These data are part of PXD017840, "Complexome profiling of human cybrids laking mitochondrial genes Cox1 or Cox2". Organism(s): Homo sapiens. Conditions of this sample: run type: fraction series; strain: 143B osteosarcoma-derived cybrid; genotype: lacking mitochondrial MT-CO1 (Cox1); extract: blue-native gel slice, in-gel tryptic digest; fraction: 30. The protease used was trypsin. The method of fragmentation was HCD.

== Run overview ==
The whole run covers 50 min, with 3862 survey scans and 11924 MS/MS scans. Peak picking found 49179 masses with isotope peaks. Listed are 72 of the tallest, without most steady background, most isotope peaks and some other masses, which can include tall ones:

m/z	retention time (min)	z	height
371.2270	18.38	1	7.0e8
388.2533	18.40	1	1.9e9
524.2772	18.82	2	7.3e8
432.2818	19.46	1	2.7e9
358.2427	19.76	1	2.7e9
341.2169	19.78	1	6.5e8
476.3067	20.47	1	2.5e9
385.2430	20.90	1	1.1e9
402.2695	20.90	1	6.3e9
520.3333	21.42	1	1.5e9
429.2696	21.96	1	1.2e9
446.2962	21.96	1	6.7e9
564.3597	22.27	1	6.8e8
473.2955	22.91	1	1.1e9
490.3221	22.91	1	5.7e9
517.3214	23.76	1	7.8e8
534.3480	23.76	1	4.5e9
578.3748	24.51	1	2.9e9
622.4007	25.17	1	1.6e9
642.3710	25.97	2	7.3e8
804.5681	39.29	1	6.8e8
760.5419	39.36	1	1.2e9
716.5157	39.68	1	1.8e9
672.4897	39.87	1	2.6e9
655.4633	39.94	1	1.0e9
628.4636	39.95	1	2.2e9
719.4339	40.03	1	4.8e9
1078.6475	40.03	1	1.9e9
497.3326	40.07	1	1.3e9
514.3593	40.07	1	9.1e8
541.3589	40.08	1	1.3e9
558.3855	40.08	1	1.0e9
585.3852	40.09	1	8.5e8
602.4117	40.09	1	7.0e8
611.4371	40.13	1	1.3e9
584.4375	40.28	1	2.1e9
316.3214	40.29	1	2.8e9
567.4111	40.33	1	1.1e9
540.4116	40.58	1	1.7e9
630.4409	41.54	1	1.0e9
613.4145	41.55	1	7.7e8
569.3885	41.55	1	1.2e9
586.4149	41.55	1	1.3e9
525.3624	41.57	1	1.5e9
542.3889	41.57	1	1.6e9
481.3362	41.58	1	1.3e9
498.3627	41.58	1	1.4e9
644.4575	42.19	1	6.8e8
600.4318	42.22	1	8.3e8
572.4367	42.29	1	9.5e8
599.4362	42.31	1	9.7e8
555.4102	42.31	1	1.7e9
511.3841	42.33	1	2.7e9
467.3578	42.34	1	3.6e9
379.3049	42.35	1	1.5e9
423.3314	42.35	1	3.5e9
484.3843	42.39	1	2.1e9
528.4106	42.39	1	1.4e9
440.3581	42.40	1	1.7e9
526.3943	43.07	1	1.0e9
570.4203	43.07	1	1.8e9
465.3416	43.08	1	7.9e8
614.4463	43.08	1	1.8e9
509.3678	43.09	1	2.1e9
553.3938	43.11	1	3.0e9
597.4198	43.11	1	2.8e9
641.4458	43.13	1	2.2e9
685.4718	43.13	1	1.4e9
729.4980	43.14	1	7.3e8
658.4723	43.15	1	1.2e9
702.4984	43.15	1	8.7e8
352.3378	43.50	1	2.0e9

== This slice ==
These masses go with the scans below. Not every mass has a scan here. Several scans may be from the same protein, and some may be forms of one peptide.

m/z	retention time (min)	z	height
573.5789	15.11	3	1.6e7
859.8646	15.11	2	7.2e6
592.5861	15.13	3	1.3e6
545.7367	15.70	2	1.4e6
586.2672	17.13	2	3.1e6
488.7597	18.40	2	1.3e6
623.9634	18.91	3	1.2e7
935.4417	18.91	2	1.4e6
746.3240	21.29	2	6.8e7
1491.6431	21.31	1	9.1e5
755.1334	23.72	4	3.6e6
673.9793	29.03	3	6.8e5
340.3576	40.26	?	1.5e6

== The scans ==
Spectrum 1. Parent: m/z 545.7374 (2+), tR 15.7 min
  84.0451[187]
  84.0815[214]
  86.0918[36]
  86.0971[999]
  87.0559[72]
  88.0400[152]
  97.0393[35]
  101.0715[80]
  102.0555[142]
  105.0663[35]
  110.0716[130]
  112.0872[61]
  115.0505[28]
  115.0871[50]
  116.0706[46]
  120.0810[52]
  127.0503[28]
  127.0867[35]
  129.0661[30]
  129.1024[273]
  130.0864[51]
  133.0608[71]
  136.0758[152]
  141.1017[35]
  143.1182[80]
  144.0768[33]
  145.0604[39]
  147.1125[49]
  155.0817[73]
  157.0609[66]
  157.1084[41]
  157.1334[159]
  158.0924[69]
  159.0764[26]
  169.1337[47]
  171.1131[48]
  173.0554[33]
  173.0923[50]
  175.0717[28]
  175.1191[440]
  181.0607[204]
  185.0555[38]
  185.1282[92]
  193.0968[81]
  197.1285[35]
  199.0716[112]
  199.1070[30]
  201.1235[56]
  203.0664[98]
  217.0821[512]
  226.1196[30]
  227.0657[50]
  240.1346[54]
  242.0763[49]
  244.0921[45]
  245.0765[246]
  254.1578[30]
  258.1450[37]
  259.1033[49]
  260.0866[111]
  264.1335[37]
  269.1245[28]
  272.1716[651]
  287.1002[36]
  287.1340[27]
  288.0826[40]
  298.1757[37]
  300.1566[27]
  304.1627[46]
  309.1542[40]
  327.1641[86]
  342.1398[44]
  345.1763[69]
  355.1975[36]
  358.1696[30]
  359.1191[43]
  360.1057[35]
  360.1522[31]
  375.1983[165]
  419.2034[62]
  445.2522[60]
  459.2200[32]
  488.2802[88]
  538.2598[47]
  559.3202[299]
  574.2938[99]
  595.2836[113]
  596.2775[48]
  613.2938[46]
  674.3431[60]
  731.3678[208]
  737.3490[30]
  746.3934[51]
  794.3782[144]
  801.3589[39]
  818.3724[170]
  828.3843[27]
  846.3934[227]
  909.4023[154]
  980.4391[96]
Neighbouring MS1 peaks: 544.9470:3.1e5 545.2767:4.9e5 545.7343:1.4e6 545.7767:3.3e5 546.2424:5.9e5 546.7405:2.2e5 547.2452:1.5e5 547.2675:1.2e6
Interpreted peaks: {"E-H2O immonium": 84.0451, "L/I immonium": 86.0971, "a1": 88.0400, "E immonium": 102.0555, "R-NH3 immonium": 112.0872, "y1-H2O": 157.1084, "y1-NH3": 158.0924, "y1": 175.1191, "a2": 217.0821, "b2-H2O": 227.0657, "internal-GDA": 244.0921, "b2": 245.0765, "y2-NH3": 287.1340, "internal-DGD": 288.0826, "internal-DAL": 300.1566, "y2": 304.1627, "y3-NH3": 358.1696, "internal-DGDA": 359.1191, "b3": 360.1057, "y3": 375.1983, "y4": 488.2802, "y5": 559.3202, "y6": 674.3431, "y7": 731.3678, "y8-H2O": 828.3843, "y8": 846.3934}
Proposed peptides: {"DEDGDALAER": 0.99}
Source protein: Uncharacterized protein FAM241A (FAM241A, Q8N8J7)

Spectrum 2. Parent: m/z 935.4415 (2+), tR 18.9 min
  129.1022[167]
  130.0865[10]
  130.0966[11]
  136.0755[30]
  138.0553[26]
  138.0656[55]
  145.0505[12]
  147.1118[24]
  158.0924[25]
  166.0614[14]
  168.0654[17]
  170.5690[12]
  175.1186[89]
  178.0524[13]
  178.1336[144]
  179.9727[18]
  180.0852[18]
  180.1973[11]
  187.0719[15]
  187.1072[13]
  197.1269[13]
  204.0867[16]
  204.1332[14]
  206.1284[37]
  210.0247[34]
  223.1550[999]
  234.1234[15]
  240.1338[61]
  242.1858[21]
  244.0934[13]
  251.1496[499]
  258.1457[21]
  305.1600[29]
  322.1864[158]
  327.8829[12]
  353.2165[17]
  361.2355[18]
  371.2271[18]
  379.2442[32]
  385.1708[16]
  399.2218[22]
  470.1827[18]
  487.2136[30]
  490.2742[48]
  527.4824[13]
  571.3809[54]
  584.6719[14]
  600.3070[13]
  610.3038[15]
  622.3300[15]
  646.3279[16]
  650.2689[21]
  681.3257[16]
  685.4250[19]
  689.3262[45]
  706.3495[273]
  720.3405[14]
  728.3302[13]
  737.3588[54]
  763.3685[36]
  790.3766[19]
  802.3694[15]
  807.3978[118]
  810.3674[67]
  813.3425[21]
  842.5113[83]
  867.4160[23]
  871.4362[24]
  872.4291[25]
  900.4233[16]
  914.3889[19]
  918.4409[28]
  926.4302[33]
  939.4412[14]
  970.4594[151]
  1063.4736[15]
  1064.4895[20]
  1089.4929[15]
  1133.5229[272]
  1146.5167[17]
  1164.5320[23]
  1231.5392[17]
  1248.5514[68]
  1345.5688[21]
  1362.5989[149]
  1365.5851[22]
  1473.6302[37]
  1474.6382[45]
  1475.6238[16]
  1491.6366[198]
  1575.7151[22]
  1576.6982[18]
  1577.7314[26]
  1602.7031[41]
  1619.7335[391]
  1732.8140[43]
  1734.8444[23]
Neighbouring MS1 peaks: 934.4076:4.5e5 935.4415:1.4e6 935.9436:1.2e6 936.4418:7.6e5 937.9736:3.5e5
Interpreted peaks: {"Y immonium": 136.0755, "y1-NH3": 158.0924, "y1": 175.1186, "internal-GE": 187.0719, "a2": 223.1550, "internal-KE-H2O": 240.1338, "internal-IK": 242.1858, "internal-EN": 244.0934, "b2": 251.1496, "internal-KE": 258.1457, "y2-NH3": 305.1600, "y2": 322.1864, "internal-IKE-H2O": 353.2165, "b3-H2O": 361.2355, "internal-IKE": 371.2271, "b3": 379.2442, "internal-PTGE": 385.1708, "internal-KEND": 487.2136, "b4-H2O": 490.2742, "b5": 622.3300, "y6-NH3": 689.3262, "y6": 706.3495, "b6": 737.3588, "y7-NH3": 790.3766, "y7": 807.3978, "y13^2": 810.3674, "a7": 872.4291, "b7": 900.4233, "prec-H2O^2": 926.4302, "y8": 970.4594, "b8": 1063.4736, "y9": 1133.5229, "b9-H2O": 1146.5167, "b9": 1164.5320, "y10": 1248.5514, "y11-NH3": 1345.5688, "y11": 1362.5989, "y12-H2O": 1473.6302, "y12-H2O 13C": 1474.6382, "y12": 1491.6366, "y13-NH3": 1602.7031, "y13": 1619.7335, "y14": 1732.8140}
Proposed peptides: {"HIKENDYYTPTGEFR": 0.99}
Source protein: Dolichyl-diphosphooligosaccharide--protein glycosyltransferase subunit STT3A (STT3A, P46977)

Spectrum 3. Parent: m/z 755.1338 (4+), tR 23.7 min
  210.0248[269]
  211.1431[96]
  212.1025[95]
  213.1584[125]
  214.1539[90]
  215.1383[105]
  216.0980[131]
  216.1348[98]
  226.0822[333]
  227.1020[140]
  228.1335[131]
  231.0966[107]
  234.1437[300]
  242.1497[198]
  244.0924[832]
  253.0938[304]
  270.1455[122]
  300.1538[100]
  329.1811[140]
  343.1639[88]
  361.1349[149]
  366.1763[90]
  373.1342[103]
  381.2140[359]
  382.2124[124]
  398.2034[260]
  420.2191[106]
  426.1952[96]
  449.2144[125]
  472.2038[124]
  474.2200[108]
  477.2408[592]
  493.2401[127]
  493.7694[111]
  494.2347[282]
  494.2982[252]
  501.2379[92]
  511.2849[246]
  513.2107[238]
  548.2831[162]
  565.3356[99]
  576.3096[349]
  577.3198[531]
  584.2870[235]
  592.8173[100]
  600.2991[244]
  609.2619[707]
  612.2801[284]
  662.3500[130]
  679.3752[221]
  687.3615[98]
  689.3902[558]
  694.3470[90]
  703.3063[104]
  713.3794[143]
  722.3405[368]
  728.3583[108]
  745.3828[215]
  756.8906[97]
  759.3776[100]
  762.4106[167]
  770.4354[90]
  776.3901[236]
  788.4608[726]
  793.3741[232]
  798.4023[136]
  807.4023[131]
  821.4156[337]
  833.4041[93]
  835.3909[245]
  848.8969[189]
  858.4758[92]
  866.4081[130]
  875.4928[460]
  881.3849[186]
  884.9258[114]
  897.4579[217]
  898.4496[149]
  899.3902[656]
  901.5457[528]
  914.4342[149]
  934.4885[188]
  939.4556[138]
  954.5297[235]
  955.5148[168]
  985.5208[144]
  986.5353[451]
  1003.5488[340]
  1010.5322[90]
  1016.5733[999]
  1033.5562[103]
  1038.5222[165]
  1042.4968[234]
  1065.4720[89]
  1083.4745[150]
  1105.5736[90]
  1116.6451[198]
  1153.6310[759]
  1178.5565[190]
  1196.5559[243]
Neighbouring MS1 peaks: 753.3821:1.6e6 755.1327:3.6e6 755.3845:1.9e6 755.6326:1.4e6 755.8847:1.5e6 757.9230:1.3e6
Interpreted peaks: none made
Proposed peptides: not identified

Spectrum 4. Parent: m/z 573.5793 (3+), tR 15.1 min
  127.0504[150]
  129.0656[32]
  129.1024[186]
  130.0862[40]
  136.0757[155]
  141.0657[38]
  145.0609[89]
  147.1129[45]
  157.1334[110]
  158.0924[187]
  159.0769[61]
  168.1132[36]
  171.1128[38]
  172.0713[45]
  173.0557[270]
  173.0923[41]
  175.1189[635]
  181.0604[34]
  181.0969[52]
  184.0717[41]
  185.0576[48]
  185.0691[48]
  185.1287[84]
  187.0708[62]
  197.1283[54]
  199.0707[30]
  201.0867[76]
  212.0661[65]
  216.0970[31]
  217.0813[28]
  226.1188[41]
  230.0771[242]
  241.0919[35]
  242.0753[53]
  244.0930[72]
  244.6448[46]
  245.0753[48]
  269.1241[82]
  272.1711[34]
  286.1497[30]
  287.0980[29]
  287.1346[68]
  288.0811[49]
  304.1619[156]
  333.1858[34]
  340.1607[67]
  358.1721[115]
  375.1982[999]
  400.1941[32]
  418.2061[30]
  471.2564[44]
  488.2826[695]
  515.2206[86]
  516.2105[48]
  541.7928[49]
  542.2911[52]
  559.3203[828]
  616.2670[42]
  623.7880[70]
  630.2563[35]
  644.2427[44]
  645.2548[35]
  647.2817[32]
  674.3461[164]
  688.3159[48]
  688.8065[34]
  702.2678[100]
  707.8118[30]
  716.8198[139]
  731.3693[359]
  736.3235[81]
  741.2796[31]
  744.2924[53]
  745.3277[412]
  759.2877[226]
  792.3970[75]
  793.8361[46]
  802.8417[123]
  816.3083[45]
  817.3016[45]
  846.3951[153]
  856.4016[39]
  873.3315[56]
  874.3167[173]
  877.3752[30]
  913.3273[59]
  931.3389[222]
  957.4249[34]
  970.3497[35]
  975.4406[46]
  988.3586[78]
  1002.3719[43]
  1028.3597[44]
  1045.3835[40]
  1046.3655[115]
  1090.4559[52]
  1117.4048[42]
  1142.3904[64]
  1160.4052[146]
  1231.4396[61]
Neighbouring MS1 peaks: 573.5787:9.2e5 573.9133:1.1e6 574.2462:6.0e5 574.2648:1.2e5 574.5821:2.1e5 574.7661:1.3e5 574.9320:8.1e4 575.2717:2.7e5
Against scan 1, this peptide measures about 628.26 Da heavier. Recurring here: that scan's y1, y2, y3, y4, y5, y6, y7 and y8. Moved by the same mass: that scan's b2 to 873.3315 (b9 here), b3 to 988.3586 (b10 here).
Interpreted peaks: {"internal-GD-CO": 145.0609, "internal-AL-CO": 157.1334, "y1-NH3": 158.0924, "internal-GE-CO": 159.0769, "internal-GD": 173.0557, "internal-AE-CO": 173.0923, "y1": 175.1189, "internal-AL": 185.1287, "internal-GE": 187.0708, "internal-AE": 201.0867, "b3-H2O": 212.0661, "internal-DE-CO": 217.0813, "b3": 230.0771, "internal-GGE": 244.0930, "y4^2": 244.6448, "internal-DE": 245.0753, "y2-H2O": 286.1497, "b4": 287.0980, "y2-NH3": 287.1346, "internal-DGD": 288.0811, "y2": 304.1619, "y3-NH3": 358.1721, "y3": 375.1982, "internal-GGER": 400.1941, "y4-NH3": 471.2564, "y4": 488.2826, "y5-NH3": 542.2911, "y5": 559.3203, "y11^2": 623.7880, "y6": 674.3461, "y12^2": 688.3159, "y13-H2O^2": 707.8118, "y13^2": 716.8198, "y7": 731.3693, "y14-H2O^2": 736.3235, "b8": 744.2924, "y14^2": 745.3277, "y15-H2O^2": 793.8361, "y15^2": 802.8417, "y8": 846.3951, "b9": 873.3315, "y9-H2O": 957.4249, "b10-H2O": 970.3497, "y9": 975.4406, "b10": 988.3586, "b11-NH3": 1028.3597, "b11": 1045.3835, "y10": 1090.4559, "b12-H2O": 1142.3904, "b12": 1160.4052, "b13": 1231.4396}
Proposed peptides: {"GGDGGERDEDGDALAER": 0.99}
Source protein: Uncharacterized protein FAM241A (FAM241A, Q8N8J7)

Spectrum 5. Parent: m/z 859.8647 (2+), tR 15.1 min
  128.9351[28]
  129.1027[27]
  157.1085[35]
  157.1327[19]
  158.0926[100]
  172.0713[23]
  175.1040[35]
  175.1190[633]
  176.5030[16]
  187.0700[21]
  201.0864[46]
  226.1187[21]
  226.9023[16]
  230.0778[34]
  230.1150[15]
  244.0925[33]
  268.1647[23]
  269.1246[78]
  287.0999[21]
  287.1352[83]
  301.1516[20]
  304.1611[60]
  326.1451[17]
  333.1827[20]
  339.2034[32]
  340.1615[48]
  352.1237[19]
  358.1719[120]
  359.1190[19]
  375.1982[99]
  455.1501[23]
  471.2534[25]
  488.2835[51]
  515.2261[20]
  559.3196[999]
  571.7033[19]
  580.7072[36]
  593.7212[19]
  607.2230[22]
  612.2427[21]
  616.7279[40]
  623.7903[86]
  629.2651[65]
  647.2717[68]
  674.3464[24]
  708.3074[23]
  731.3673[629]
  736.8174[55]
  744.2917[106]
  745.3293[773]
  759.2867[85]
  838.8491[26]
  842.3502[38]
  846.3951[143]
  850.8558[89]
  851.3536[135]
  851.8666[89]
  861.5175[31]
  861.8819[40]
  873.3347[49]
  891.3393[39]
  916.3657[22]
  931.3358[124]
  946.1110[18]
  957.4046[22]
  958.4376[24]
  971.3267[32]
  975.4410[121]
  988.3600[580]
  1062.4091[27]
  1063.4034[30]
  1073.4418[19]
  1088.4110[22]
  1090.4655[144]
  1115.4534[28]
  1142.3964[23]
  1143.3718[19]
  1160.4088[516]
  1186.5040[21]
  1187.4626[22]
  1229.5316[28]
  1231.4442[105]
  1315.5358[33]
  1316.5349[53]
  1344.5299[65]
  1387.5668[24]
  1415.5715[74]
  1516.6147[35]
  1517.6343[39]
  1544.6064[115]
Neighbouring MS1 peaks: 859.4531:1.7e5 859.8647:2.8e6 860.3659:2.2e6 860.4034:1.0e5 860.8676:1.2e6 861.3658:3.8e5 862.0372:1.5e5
Same neutral mass as scan 4, in a different charge state and at about the same time. The peaks in common include scan 4's y5, y6, y7, y8, y9, y10, y11^2 and y14^2.
Interpreted peaks: {"y1-H2O": 157.1085, "y1-NH3": 158.0926, "y1": 175.1190, "internal-GE": 187.0700, "internal-AE": 201.0864, "b3": 230.0778, "internal-GGE": 244.0925, "b4": 287.0999, "y2-NH3": 287.1352, "y2": 304.1611, "y3-NH3": 358.1719, "internal-DGGE": 359.1190, "y3": 375.1982, "b6-H2O": 455.1501, "y4-NH3": 471.2534, "y4": 488.2835, "y5": 559.3196, "b12-H2O^2": 571.7033, "b12^2": 580.7072, "b13-H2O^2": 607.2230, "b7-NH3": 612.2427, "y11^2": 623.7903, "b7": 629.2651, "y6": 674.3464, "y13-NH3^2": 708.3074, "y7": 731.3673, "y14-NH3^2": 736.8174, "b8": 744.2917, "y14^2": 745.3293, "y8": 846.3951, "prec-H2O^2": 850.8558, "prec-NH3^2": 851.3536, "b9": 873.3347, "b10-NH3": 971.3267, "y9": 975.4410, "b10": 988.3600, "y10-NH3": 1073.4418, "y10": 1090.4655, "b12-H2O": 1142.3964, "b12-NH3": 1143.3718, "b12": 1160.4088, "y11-NH3": 1229.5316, "b13": 1231.4442, "a14": 1316.5349, "b14": 1344.5299, "a15": 1387.5668, "b15": 1415.5715, "a16": 1516.6147, "b16": 1544.6064}
Proposed peptides: {"GGDGGERDEDGDALAER": 0.99}
Source protein: Uncharacterized protein FAM241A (FAM241A, Q8N8J7)

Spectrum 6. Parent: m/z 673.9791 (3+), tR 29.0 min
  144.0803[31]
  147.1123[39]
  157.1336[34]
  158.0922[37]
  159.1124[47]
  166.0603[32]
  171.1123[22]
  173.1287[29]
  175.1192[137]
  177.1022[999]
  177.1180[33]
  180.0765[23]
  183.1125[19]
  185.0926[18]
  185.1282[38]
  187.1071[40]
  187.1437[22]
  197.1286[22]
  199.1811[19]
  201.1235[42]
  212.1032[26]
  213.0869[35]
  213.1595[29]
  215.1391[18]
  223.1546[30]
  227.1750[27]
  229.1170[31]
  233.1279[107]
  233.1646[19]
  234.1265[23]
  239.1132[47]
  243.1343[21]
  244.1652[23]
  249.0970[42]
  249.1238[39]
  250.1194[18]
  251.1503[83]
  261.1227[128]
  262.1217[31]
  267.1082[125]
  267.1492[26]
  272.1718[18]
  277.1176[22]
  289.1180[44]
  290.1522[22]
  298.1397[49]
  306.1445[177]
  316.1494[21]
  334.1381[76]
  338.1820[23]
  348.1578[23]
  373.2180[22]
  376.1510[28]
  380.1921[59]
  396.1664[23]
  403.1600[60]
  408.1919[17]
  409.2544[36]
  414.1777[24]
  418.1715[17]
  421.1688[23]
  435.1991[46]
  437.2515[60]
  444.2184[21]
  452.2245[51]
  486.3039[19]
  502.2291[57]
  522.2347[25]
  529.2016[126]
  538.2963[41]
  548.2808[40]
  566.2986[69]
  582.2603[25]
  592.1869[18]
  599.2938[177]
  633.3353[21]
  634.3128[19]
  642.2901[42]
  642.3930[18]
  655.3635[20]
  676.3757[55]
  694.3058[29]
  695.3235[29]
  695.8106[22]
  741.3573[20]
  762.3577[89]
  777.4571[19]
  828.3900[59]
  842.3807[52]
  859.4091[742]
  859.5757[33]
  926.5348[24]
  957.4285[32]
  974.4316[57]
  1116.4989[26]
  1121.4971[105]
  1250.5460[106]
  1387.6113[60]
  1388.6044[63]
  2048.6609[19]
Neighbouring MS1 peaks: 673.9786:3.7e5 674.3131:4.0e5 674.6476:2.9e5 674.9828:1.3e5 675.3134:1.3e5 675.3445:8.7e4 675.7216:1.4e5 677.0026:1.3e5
Interpreted peaks: {"y1-NH3": 158.0922, "internal-SV-CO": 159.1124, "y1": 175.1192, "a1": 177.1022, "internal-DP-CO": 185.0926, "internal-SV": 187.1071, "internal-DP": 213.0869, "internal-VI": 213.1595, "internal-IH-CO": 223.1546, "internal-PY-CO": 233.1279, "internal-HE-CO": 239.1132, "internal-HE-H2O": 249.0970, "internal-EF-CO": 249.1238, "internal-IH": 251.1503, "internal-PY": 261.1227, "internal-HE": 267.1082, "internal-EF": 277.1176, "internal-ESV-H2O": 298.1397, "a2": 306.1445, "internal-ESV": 316.1494, "b2": 334.1381, "y2": 338.1820, "internal-DPY": 376.1510, "internal-IHE": 380.1921, "internal-HEF-H2O": 396.1664, "b3-H2O": 403.1600, "internal-PYF": 408.1919, "internal-HEF": 414.1777, "b3": 421.1688, "y3-NH3": 435.1991, "internal-SVIH": 437.2515, "y3": 452.2245, "b4-H2O": 502.2291, "internal-PYFN": 522.2347, "internal-HEFD": 529.2016, "y4-NH3": 582.2603, "y4": 599.2938, "y10^2": 694.3058, "y5": 762.3577, "y6-NH3": 842.3807, "y6": 859.4091, "y7": 974.4316, "y8": 1121.4971, "y9": 1250.5460, "y10": 1387.6113, "y10 13C": 1388.6044}
Proposed peptides: {"(cam)-FESVIHEFDPYFNYR": 0.70, "FE(cam)SVIHEFDPYFNYR": 0.05, "another sequence or form": 0.25}
Source protein: Dolichyl-diphosphooligosaccharide--protein glycosyltransferase subunit STT3A (STT3A, P46977), if the peptide is right

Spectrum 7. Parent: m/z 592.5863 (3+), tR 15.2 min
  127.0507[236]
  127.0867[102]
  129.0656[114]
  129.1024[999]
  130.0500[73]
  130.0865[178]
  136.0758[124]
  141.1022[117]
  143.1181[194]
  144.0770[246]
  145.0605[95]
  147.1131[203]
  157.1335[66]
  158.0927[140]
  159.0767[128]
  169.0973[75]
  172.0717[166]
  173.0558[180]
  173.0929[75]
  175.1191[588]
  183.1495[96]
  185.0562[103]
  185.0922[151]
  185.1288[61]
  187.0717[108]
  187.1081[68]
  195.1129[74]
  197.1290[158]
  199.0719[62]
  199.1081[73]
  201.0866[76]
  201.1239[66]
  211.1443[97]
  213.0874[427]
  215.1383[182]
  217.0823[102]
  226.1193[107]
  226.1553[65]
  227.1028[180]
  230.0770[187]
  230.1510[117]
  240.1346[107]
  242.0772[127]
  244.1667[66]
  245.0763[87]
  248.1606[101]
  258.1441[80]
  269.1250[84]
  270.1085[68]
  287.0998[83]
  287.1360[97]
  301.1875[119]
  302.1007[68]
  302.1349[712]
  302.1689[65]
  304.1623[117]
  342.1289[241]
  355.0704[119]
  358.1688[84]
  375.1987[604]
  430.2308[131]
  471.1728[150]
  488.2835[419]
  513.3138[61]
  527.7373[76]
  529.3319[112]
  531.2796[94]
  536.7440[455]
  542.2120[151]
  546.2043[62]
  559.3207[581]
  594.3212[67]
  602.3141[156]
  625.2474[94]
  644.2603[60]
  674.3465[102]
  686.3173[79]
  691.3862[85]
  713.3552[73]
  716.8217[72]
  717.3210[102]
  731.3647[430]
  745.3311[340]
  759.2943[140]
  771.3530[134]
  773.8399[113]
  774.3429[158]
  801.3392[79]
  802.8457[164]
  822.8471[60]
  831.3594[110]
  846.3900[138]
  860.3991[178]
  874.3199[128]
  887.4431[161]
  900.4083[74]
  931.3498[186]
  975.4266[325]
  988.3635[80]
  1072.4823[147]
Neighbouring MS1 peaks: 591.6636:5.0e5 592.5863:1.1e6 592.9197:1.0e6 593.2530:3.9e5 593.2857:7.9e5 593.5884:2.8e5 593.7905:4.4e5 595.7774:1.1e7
Compared with scan 4, this peptide measures about 57.02 Da heavier. Recurring here: that scan's y5, y6, y7, y8, y9, y13^2, y14^2 and y15^2. Shifted by that mass: that scan's b3 to 287.0998.
Interpreted peaks: {"a2": 144.0770, "y1-NH3": 158.0927, "b2": 172.0717, "y1": 175.1191, "internal-GDG": 230.0770, "b3": 287.0998, "y2-NH3": 287.1360, "internal-EDG": 302.1007, "y2": 304.1623, "y3-NH3": 358.1688, "y3": 375.1987, "y4": 488.2835, "y5": 559.3207, "y6": 674.3465, "y7-H2O": 713.3552, "y13^2": 716.8217, "y13^2 13C": 717.3210, "y7": 731.3647, "y14^2": 745.3311, "y15^2": 802.8457, "y16-NH3^2": 822.8471, "y16^2": 831.3594, "y8": 846.3900, "y9": 975.4266}
Proposed peptides: {"(cam)-GGDGGERDEDGDALAER": 0.65, "another sequence or form": 0.35}
Source protein: Uncharacterized protein FAM241A (FAM241A, Q8N8J7), if the peptide is right

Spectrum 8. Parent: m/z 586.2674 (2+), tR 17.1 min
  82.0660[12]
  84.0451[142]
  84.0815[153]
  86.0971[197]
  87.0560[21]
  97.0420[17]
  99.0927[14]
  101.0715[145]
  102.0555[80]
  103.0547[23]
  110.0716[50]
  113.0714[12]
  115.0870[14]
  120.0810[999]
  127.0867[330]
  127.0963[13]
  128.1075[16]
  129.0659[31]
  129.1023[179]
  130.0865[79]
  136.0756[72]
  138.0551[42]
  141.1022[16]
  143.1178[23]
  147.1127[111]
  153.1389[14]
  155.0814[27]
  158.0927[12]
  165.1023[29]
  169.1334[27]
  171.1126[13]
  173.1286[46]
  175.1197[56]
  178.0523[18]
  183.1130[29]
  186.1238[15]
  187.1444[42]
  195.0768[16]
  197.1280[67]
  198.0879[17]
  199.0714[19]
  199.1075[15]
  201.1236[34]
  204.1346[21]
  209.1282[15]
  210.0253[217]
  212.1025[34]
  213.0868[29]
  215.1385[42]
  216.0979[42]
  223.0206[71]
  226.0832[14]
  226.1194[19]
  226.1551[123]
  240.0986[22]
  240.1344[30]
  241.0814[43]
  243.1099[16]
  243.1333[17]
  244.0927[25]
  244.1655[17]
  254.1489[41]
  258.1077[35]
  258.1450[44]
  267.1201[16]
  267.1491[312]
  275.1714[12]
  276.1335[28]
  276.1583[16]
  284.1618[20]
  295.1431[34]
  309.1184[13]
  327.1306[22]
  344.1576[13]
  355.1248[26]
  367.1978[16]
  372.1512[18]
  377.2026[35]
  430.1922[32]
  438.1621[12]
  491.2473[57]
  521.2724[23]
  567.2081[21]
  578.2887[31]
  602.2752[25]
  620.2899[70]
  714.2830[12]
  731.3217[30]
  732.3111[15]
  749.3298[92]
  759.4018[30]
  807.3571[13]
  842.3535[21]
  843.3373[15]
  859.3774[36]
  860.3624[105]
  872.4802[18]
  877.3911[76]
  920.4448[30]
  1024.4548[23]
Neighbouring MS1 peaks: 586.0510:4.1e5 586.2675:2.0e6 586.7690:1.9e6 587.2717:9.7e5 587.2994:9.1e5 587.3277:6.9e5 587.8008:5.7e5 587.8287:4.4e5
Interpreted peaks: {"E-H2O immonium": 84.0451, "K-NH3 immonium": 84.0815, "N immonium": 87.0560, "Q immonium": 101.0715, "E immonium": 102.0555, "F immonium": 120.0810, "y1-H2O": 129.1023, "y1-NH3": 130.0865, "y1": 147.1127, "y2-H2O": 258.1450, "a2": 267.1491, "y2": 276.1583, "b2": 295.1431, "y3": 377.2026, "y7-H2O^2": 430.1922, "y4": 491.2473, "y5-H2O": 602.2752, "y5": 620.2899, "y6-H2O": 731.3217, "y6-NH3": 732.3111, "y6": 749.3298, "y7-H2O": 859.3774, "y7-NH3": 860.3624, "y7": 877.3911, "y8": 1024.4548}
Proposed peptides: {"FFQEENTEK": 0.99}
Source protein: 26S proteasome non-ATPase regulatory subunit 12 (PSMD12, O00232)

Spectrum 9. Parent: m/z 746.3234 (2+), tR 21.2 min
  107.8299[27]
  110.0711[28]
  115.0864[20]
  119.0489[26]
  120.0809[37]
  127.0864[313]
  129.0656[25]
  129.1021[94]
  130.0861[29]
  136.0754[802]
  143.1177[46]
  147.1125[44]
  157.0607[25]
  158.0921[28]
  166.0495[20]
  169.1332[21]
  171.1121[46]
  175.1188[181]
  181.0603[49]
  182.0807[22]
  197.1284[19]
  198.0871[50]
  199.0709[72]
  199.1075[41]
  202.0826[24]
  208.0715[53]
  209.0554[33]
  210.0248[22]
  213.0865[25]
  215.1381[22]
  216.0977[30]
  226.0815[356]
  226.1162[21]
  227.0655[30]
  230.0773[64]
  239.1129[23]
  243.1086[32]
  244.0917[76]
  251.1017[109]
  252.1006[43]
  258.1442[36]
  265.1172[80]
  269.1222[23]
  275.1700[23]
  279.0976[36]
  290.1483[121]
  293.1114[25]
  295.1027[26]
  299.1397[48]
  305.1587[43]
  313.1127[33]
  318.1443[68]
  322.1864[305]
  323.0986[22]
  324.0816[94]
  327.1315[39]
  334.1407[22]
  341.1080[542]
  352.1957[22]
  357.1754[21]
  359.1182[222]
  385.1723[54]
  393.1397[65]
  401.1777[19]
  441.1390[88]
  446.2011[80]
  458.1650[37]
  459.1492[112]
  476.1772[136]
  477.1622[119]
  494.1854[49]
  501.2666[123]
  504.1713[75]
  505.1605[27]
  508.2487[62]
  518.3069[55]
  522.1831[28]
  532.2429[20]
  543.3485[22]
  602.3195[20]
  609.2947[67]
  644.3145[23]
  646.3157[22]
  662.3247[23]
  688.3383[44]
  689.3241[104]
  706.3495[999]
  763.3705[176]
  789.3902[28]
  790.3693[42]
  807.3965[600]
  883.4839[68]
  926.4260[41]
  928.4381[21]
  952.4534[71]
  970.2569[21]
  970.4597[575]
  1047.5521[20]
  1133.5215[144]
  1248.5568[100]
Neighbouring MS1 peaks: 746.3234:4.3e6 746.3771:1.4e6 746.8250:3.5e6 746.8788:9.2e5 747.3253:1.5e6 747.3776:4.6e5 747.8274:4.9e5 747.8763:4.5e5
Relative to scan 2, the neutral mass is about 378.24 Da lighter. Recurring here: that scan's y1, y2, y6, y7, y8, y9 and y10. Shifted by that mass: scan 2's b5 to 244.0917 (b2 here), b6 to 359.1182 (b3 here), b7 to 522.1831 (b4 here).
Interpreted peaks: {"F immonium": 120.0809, "Y immonium": 136.0754, "y1-NH3": 158.0921, "internal-TP-CO": 171.1121, "y1": 175.1188, "internal-TP": 199.1075, "internal-ND-CO": 202.0826, "a2": 216.0977, "b2-H2O": 226.0815, "b2-NH3": 227.0655, "internal-ND": 230.0773, "b2": 244.0917, "internal-DY-CO": 251.1017, "internal-YT": 265.1172, "internal-DY": 279.0976, "internal-YY-CO": 299.1397, "y2-NH3": 305.1587, "y2": 322.1864, "internal-YY": 327.1315, "internal-GEF": 334.1407, "b3-H2O": 341.1080, "internal-TPTG": 357.1754, "b3": 359.1182, "internal-PTGE": 385.1723, "internal-NDY": 393.1397, "a4": 494.1854, "b4-H2O": 504.1713, "y4": 508.2487, "b4": 522.1831, "y5": 609.2947, "y6-H2O": 688.3383, "y6-NH3": 689.3241, "y6": 706.3495, "y7-H2O": 789.3902, "y7-NH3": 790.3693, "y7": 807.3965, "y8-H2O": 952.4534, "y8": 970.4597, "y9": 1133.5215, "y10": 1248.5568}
Proposed peptides: {"ENDYYTPTGEFR": 0.99}
Source protein: Dolichyl-diphosphooligosaccharide--protein glycosyltransferase subunit STT3A (STT3A, P46977)

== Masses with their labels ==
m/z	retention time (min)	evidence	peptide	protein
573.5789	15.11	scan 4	GGDGGERDEDGDALAER	FAM241A
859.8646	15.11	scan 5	GGDGGERDEDGDALAER	FAM241A
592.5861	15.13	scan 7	(cam)-GGDGGERDEDGDALAER (uncertain)	FAM241A, if the peptide is right
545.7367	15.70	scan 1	DEDGDALAER	FAM241A
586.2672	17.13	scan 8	FFQEENTEK	PSMD12
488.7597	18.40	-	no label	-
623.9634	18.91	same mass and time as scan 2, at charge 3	HIKENDYYTPTGEFR	STT3A
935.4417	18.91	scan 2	HIKENDYYTPTGEFR	STT3A
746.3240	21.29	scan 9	ENDYYTPTGEFR	STT3A
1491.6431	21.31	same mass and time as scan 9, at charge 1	ENDYYTPTGEFR	STT3A
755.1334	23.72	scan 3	no label	-
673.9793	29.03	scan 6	(cam)-FESVIHEFDPYFNYR (uncertain)	STT3A, if the peptide is right
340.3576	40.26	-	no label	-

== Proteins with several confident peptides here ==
- Scans 1, 4 and 5: 2 peptides of Uncharacterized protein FAM241A (FAM241A, Q8N8J7). These scans cover residues 10-26 of its 132 residues. Scan 7 may belong here too.
- Scans 2 and 9: 2 peptides of Dolichyl-diphosphooligosaccharide--protein glycosyltransferase subunit STT3A (STT3A, P46977). These scans cover residues 611-625 of its 705 residues. Scan 6 may belong here too.